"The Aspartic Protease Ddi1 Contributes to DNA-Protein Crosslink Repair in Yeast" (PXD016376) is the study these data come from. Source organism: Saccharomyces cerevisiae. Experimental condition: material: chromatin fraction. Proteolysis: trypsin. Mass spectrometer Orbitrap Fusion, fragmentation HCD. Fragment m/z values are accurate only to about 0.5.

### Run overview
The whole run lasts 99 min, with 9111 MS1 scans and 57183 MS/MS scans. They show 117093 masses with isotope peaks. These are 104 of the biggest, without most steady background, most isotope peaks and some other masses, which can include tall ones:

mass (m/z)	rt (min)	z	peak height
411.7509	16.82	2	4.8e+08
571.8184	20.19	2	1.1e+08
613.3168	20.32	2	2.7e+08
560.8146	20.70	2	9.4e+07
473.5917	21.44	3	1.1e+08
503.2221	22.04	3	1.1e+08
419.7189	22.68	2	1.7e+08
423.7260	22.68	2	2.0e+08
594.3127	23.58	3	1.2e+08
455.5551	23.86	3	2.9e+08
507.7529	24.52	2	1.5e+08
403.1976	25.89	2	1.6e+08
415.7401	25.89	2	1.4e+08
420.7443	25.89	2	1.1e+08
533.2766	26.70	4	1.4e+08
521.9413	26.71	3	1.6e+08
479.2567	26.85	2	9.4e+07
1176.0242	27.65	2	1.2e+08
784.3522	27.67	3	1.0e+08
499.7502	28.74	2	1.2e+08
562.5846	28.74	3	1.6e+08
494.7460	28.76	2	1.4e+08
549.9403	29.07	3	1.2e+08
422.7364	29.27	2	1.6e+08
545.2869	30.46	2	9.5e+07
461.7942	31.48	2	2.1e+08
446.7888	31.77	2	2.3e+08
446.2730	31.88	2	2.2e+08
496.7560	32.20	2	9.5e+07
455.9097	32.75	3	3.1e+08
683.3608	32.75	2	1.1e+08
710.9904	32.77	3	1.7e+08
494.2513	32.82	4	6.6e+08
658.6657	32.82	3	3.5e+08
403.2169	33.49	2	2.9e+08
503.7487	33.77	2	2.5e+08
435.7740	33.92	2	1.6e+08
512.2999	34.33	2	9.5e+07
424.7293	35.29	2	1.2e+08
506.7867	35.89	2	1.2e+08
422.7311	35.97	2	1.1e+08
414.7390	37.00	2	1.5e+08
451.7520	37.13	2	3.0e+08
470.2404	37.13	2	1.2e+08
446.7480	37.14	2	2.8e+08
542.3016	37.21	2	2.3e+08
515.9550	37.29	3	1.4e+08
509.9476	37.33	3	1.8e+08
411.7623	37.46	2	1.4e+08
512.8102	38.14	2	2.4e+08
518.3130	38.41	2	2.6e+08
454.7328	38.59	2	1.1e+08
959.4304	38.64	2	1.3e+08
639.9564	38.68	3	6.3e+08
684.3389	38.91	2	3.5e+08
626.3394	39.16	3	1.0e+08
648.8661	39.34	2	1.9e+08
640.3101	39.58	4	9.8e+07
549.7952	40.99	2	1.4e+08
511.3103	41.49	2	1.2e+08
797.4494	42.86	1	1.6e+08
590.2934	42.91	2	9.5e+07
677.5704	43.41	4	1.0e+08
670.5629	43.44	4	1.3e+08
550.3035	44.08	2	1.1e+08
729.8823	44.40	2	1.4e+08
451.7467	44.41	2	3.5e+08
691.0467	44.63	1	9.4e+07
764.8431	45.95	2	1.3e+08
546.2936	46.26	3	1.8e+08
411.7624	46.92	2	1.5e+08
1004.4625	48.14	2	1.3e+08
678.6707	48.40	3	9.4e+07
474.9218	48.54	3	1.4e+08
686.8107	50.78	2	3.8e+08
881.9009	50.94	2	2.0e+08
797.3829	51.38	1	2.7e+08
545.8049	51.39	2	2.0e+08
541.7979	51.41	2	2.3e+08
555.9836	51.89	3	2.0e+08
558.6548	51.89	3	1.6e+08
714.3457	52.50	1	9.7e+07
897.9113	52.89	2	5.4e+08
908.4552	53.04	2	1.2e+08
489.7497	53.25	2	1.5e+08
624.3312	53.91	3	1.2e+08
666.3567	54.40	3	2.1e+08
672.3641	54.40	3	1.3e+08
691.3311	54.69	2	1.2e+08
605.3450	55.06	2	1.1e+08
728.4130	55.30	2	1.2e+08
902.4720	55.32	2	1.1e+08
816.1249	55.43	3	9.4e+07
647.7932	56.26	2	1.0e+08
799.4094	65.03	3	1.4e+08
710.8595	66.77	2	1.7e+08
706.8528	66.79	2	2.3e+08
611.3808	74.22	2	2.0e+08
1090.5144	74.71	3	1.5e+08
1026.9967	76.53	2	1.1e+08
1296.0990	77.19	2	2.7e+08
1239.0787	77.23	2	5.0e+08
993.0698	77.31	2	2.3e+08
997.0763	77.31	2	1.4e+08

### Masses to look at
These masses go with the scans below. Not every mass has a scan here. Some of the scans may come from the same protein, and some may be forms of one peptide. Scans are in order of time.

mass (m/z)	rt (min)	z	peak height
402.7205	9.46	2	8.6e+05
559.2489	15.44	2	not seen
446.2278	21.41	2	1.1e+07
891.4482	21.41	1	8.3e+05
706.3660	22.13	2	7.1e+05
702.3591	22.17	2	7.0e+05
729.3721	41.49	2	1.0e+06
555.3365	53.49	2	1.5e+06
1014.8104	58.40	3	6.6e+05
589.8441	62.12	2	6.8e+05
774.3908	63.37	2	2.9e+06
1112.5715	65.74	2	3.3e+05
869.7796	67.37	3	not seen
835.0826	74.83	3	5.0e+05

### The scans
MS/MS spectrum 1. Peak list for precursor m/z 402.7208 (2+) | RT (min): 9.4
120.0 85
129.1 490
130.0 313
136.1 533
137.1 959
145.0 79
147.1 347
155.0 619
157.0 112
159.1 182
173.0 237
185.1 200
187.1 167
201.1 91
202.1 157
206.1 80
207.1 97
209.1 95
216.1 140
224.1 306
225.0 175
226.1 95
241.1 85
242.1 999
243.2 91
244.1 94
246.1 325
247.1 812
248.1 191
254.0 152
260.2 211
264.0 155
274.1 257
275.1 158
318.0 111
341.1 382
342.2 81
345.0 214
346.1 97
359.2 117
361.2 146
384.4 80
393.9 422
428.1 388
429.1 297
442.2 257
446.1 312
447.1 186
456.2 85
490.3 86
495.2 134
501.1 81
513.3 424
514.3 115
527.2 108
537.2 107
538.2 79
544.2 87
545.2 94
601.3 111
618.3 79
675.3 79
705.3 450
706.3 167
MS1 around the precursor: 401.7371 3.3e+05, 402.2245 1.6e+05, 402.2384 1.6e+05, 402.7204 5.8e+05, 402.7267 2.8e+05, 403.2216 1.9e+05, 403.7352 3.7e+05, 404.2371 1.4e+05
Fragment matches:
155.0 → y1
242.1 → y2
341.1 → y3
442.2 → y4
513.3 → y5
137.1 → y1-H2O
495.2 → y5-H2O
274.1 → b2-H2O
345.0 → b3-H2O
446.1 → b4-H2O
545.2 → b5-H2O
264.0 → a2
393.9 → precursor-H2O++
136.1 → imm(Y)
514.3 → y5 isotope
Potential peptides:
- QYATVSK[+8.0142]	0.99

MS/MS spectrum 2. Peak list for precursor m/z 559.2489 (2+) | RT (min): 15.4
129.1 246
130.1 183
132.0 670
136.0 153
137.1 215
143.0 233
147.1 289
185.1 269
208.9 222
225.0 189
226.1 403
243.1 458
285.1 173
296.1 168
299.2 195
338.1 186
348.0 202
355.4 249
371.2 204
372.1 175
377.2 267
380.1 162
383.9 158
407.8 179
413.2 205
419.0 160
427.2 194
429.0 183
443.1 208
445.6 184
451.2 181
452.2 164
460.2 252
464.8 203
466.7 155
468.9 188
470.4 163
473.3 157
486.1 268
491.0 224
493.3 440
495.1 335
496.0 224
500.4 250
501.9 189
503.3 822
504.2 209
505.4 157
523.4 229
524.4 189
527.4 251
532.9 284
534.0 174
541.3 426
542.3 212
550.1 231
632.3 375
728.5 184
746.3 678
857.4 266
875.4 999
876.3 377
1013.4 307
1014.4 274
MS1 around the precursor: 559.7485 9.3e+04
Fragment matches:
185.1 → y1
299.2 → y2
503.3 → y4
632.3 → y5
746.3 → y6
875.4 → y7
243.1 → b2
372.1 → b3
486.1 → b4
857.4 → y7-H2O
225.0 → b2-H2O
226.1 → b2-NH3
550.1 → precursor-H2O++
504.2 → y4 isotope
876.3 → y7 isotope
Potential peptides:
- NQENEGFNR[+10.0083]	0.99

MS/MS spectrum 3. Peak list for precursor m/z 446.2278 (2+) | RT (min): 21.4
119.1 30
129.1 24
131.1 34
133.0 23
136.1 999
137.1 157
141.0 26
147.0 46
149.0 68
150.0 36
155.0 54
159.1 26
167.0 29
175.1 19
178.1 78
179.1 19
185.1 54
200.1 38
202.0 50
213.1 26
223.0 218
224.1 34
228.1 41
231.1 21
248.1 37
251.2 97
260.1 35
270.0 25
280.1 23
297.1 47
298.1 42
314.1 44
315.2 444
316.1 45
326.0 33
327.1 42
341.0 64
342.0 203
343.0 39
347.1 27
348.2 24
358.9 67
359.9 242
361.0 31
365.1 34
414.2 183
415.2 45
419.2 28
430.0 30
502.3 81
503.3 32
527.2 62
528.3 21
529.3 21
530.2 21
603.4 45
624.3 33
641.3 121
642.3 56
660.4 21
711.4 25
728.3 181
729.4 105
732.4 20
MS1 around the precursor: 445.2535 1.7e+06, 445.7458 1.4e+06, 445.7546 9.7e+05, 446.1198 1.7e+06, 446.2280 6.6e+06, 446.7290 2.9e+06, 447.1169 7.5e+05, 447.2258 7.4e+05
Fragment matches:
155.0 → y1
315.2 → y2
414.2 → y3
527.2 → y4
641.3 → y5
728.3 → y6
251.2 → b2
365.1 → b3
297.1 → y2-H2O
624.3 → y5-NH3
711.4 → y6-NH3
347.1 → b3-H2O
223.0 → a2
415.2 → y3 isotope
528.3 → y4 isotope
642.3 → y5 isotope
729.4 → y6 isotope
Potential peptides:
- YSNLVC[+57.0215]K[+8.0142]	0.99

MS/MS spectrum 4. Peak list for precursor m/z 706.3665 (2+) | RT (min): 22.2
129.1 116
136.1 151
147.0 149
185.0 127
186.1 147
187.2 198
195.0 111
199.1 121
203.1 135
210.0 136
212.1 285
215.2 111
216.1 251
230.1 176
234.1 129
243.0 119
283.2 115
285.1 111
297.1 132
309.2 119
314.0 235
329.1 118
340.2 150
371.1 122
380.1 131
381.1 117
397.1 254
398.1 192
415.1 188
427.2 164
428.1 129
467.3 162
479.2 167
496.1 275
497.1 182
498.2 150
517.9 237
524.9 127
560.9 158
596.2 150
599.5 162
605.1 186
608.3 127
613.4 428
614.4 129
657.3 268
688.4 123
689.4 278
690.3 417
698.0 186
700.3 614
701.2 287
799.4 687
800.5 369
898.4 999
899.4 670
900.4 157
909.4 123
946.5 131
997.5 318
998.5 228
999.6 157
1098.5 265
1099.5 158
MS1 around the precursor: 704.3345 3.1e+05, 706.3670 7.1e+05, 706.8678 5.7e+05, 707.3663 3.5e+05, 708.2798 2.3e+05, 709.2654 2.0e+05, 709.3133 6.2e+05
Fragment matches:
212.1 → y2
283.2 → y3
340.2 → y4
427.2 → y5
700.3 → y8
799.4 → y9
898.4 → y10
997.5 → y11
1098.5 → y12
186.1 → b2
314.0 → b3
415.1 → b4
195.0 → y2-NH3
297.1 → b3-NH3
397.1 → b4-H2O
496.1 → b5-H2O
596.2 → b6-NH3 or y7-NH3
613.4 → b6 or y7
701.2 → y8 isotope
800.5 → y9 isotope
899.4 → y10 isotope
998.5 → y11 isotope
1099.5 → y12 isotope
Potential peptides:
- ANQTVVVSGESGAGK[+8.0142]	0.99

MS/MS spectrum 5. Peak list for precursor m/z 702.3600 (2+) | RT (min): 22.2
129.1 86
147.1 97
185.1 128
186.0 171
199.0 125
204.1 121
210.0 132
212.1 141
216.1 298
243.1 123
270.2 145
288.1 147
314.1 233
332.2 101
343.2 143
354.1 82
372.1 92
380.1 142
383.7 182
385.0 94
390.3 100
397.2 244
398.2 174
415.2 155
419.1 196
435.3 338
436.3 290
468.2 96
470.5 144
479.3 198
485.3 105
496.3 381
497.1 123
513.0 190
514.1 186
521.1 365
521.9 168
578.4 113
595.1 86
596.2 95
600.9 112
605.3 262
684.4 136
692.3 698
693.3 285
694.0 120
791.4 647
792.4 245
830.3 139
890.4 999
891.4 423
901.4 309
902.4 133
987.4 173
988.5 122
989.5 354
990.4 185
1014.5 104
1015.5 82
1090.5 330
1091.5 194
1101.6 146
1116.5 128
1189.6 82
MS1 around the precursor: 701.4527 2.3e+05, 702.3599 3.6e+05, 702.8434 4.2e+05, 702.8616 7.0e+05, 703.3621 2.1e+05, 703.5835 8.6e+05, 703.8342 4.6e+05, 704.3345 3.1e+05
Relative to scan 4, the neutral mass is about 8.01 Da lighter. The peaks in common include scan 4's b2, b3 and b4. Moved by the same mass: scan 4's y2 to 204.1, y4 to 332.2, y5 to 419.1, y8 to 692.3, y9 to 791.4.
Fragment matches:
147.1 → y1
204.1 → y2
332.2 → y4
419.1 → y5
605.3 → y7
692.3 → y8
791.4 → y9
890.4 → y10
989.5 → y11
1090.5 → y12
186.0 → b2
314.1 → b3
415.2 → b4
129.1 → y1-H2O
397.2 → b4-H2O
496.3 → b5-H2O
596.2 → b6-NH3
1101.6 → a12
792.4 → y9 isotope
891.4 → y10 isotope
990.4 → y11 isotope
1091.5 → y12 isotope
Potential peptides:
- ANQTVVVSGESGAGK	0.99

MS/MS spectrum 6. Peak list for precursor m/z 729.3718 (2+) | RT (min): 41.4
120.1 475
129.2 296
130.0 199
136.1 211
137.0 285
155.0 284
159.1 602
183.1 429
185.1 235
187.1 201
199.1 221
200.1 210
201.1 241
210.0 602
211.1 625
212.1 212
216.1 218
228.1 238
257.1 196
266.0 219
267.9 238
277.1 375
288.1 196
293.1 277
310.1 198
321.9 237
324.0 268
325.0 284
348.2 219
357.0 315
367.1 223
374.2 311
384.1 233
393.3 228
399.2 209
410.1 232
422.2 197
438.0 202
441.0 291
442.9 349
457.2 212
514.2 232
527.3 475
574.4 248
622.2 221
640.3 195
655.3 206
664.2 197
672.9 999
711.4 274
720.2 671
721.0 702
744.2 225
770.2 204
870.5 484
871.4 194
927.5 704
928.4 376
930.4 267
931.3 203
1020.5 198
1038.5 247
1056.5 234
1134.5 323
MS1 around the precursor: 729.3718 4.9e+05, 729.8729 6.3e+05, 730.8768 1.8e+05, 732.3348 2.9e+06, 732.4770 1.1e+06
Fragment matches:
155.0 → y1
655.3 → y6
770.2 → y7
1020.5 → y9
1134.5 → y10
672.9 → y12++
211.1 → b2
324.0 → b3
438.0 → b4
137.0 → y1-H2O
183.1 → a2
410.1 → a4
720.2 → precursor-H2O++
136.1 → imm(Y)
Potential peptides:
- LPLNSYDSANLDK[+8.0142]	0.98

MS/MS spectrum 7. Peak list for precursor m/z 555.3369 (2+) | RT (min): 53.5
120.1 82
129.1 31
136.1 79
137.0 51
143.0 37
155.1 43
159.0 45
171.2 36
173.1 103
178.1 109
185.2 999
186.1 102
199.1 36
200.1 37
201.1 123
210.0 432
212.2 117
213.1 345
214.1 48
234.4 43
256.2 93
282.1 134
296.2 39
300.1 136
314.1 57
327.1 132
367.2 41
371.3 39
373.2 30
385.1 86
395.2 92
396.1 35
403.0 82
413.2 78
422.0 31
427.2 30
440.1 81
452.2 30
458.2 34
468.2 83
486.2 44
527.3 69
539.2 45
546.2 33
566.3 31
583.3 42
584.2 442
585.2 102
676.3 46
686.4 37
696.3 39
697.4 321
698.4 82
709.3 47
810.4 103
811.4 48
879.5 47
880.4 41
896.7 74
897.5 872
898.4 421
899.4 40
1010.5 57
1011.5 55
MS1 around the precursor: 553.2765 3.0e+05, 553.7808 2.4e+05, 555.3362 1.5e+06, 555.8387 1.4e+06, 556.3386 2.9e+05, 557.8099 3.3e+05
Fragment matches:
155.1 → y1
212.2 → y2
327.1 → y3
440.1 → y4
527.3 → y5
584.2 → y6
697.4 → y7
810.4 → y8
897.5 → y9
1010.5 → y10
213.1 → b2
300.1 → b3
413.2 → b4
583.3 → b6
566.3 → y6-H2O
879.5 → y9-H2O
282.1 → b3-H2O
395.2 → b4-H2O
185.2 → a2
396.1 → b4-H2O isotope
585.2 → y6 isotope
698.4 → y7 isotope
811.4 → y8 isotope
Potential peptides:
- VISLLGSIDGK[+8.0142]	0.99

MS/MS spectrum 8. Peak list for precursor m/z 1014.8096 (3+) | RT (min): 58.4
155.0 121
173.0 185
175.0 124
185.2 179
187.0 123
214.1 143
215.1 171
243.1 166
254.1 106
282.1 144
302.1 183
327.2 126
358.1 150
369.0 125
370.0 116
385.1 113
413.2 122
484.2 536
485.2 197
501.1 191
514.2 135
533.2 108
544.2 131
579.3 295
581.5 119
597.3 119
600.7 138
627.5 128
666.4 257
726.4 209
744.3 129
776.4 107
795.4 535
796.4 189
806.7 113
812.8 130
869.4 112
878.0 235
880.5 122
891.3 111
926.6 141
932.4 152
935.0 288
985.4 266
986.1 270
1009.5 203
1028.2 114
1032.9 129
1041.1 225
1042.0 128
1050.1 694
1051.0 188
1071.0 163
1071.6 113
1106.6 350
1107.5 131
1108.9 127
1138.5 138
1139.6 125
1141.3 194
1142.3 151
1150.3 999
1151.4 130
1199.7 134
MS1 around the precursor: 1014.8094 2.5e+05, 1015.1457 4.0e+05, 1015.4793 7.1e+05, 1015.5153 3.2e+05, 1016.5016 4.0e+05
Fragment matches:
175.0 → y1
484.2 → y4
597.3 → y5
795.4 → y7
932.4 → y8
878.0 → y15++
935.0 → y16++
985.4 → y17++
1050.1 → y18++
1106.6 → y19++
1150.3 → y20++
1199.7 → y21++
243.1 → b2
358.1 → b3
544.2 → b5
744.3 → b7
579.3 → y5-H2O
215.1 → a2
485.2 → y4 isotope
796.4 → y7 isotope
Potential peptides:
- LEDGETVSIETNSFENDDDHPTLPVLR	0.99

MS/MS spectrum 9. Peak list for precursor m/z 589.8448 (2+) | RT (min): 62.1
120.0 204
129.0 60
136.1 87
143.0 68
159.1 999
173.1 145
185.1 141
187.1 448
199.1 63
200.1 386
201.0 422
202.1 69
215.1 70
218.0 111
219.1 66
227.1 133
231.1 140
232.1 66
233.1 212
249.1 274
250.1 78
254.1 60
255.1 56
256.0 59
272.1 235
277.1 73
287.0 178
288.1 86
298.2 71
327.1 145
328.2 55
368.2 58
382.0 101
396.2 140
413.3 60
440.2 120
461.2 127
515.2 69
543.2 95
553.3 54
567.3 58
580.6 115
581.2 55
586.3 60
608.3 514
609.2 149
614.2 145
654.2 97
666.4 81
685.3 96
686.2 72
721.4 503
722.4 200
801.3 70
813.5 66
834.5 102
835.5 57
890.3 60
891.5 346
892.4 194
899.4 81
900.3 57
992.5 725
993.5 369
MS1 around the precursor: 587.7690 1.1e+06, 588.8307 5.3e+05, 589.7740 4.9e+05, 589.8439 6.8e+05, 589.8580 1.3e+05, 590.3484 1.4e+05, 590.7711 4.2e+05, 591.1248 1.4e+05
Fragment matches:
185.1 → y1
298.2 → y2
461.2 → y3
608.3 → y4
721.4 → y5
834.5 → y6
891.5 → y7
992.5 → y8
187.1 → b2
288.1 → b3
327.1 → b4-H2O
440.2 → b5-H2O
553.3 → b6-H2O
159.1 → a2
120.0 → imm(F)
136.1 → imm(Y)
609.2 → y4 isotope
722.4 → y5 isotope
835.5 → y6 isotope
892.4 → y7 isotope
993.5 → y8 isotope
Potential peptides:
- SVTGLIFYLR[+10.0083]	0.99

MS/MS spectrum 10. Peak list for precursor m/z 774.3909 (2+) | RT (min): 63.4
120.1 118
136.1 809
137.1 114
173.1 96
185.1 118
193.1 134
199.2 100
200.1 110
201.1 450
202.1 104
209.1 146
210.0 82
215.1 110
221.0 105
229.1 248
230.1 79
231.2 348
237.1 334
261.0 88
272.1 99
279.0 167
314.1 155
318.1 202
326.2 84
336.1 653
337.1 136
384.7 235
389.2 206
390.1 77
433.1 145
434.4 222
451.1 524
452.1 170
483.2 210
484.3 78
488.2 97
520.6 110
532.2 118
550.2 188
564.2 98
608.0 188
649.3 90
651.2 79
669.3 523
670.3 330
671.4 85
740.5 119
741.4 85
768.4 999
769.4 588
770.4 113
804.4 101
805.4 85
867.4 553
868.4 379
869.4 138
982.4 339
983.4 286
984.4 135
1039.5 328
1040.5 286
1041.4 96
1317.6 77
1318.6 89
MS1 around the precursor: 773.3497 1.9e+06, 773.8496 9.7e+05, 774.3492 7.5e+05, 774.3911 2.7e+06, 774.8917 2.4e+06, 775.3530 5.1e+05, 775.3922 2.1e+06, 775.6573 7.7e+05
Fragment matches:
231.2 → y2
237.1 → b2
336.1 → b3
483.2 → b4
669.3 → b6
768.4 → b7
384.7 → b7++
867.4 → b8
434.4 → b8++
982.4 → b9
1039.5 → b10
1317.6 → b12
318.1 → b3-H2O
651.2 → b6-H2O
209.1 → a2
120.1 → imm(F)
136.1 → imm(Y)
484.3 → b4 isotope
769.4 → b7 isotope
868.4 → b8 isotope
Potential peptides:
- HVVFGEVVDGYDIV	0.99

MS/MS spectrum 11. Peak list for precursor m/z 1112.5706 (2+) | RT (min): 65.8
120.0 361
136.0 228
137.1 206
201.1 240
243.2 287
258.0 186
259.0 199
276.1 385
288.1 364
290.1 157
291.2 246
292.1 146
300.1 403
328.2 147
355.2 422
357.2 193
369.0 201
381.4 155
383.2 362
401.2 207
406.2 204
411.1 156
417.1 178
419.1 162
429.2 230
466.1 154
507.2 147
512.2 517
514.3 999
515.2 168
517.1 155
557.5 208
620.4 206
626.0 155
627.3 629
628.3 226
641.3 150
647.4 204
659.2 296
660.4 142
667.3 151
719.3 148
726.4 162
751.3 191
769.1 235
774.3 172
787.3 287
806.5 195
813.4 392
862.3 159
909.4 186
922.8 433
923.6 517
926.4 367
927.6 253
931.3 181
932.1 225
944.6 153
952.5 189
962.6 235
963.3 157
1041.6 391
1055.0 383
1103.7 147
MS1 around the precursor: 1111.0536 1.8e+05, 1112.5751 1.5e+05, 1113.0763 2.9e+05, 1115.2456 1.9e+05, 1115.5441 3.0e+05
Fragment matches:
417.1 → y3
514.3 → y4
627.3 → y5
726.4 → y6
813.4 → y7
926.4 → y8
1041.6 → y9
719.3 → y13++
401.2 → b4
659.2 → b6
787.3 → b7
383.2 → b4-H2O
512.2 → b5-H2O
641.3 → b6-H2O
288.1 → y2 or b3
1103.7 → precursor-H2O++
515.2 → y4 isotope
628.3 → y5 isotope
660.4 → b6 isotope
927.6 → y8 isotope
Potential peptides:
- ETGLEEQPEVADISVLPEIR	0.99

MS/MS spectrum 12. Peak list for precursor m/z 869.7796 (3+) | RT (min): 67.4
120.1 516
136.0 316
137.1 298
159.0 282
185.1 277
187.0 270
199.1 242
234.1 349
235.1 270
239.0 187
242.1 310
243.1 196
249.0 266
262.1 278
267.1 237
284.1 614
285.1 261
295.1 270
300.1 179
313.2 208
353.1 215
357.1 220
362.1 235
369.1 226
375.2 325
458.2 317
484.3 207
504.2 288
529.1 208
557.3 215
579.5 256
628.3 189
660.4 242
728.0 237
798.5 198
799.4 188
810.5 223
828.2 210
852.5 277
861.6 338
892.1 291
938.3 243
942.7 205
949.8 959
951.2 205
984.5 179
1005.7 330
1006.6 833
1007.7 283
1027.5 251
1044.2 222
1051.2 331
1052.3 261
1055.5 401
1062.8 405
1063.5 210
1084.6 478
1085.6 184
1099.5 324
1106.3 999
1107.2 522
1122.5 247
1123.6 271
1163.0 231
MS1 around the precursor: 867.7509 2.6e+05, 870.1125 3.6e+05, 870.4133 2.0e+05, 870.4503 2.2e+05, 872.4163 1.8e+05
Fragment matches:
242.1 → y2
313.2 → y3
892.1 → y16++
949.8 → y17++
1062.8 → y19++
1106.3 → y20++
1163.0 → y21++
284.1 → b3
484.3 → b5
295.1 → y3-H2O
159.0 → imm(W)
Potential peptides:
- LGILSLLDEESR[+10.0083]LPSGSDESWASK[+8.0142]	0.90

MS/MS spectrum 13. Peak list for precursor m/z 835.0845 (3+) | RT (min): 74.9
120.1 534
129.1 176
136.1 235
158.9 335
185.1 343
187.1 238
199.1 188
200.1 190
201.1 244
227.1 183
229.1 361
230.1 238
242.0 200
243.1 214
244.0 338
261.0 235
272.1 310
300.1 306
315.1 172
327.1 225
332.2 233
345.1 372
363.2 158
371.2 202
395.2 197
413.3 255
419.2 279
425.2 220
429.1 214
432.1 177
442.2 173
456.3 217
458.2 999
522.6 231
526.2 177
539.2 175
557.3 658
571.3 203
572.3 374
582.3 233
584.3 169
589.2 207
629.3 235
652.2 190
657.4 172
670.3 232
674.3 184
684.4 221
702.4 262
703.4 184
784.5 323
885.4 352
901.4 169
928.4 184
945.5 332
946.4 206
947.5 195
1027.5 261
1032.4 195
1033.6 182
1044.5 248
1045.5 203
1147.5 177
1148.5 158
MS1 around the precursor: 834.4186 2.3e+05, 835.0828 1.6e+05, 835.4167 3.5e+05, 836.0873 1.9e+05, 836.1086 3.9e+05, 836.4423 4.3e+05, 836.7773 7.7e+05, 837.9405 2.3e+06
Fragment matches:
261.0 → y2
332.2 → y3
419.2 → y4
582.3 → y5
784.5 → y7
885.4 → y8
1032.4 → y9
1147.5 → y10
901.4 → y16++
371.2 → b3
442.2 → b4
589.2 → b5
702.4 → b6
945.5 → b8
1044.5 → b9
129.1 → y1-H2O
243.1 → y2-H2O
629.3 → y11-H2O++
425.2 → b4-NH3
571.3 → b5-H2O
572.3 → b5-NH3
684.4 → b6-H2O
928.4 → b8-NH3
1027.5 → b9-NH3
120.1 → imm(F)
136.1 → imm(Y)
946.4 → b8 isotope
1045.5 → b9 isotope
1148.5 → y10 isotope
Potential peptides:
- QELAFIENVIAQDFTTTYSANK	0.99

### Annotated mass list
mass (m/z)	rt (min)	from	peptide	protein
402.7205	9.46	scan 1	QYATVSK[+8.0142]	RPL34A (or a close relative)
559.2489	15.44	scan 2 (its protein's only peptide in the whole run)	NQENEGFNR[+10.0083]	SEC8 (rests on one peptide)
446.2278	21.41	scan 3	YSNLVC[+57.0215]K[+8.0142]	RPS18A
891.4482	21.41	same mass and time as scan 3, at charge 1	YSNLVC[+57.0215]K[+8.0142]	RPS18A
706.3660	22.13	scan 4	ANQTVVVSGESGAGK[+8.0142]	MYO4
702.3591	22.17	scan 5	ANQTVVVSGESGAGK	MYO4
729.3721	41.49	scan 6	LPLNSYDSANLDK[+8.0142]	RIF1
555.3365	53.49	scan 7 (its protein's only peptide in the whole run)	VISLLGSIDGK[+8.0142]	DCS2 (rests on one peptide)
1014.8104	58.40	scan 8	LEDGETVSIETNSFENDDDHPTLPVLR	MYO4
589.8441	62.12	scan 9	SVTGLIFYLR[+10.0083]	CCR4
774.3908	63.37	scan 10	HVVFGEVVDGYDIV	CPR1
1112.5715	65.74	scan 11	ETGLEEQPEVADISVLPEIR	RIF1
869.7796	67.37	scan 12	LGILSLLDEESR[+10.0083]LPSGSDESWASK[+8.0142]	MYO4
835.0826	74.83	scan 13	QELAFIENVIAQDFTTTYSANK	MYO4

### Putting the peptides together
- Scans 4, 5, 8, 12 and 13: 4 peptides of Myosin-4 (MYO4, P32492). These scans cover residues 39-65, 157-171, 515-538 and 1052-1073 of its 1471 residues.
- Scans 6 and 11: 2 peptides of Telomere length regulator protein RIF1 (RIF1, P29539). These scans cover residues 484-496 and 1742-1761 of its 1916 residues.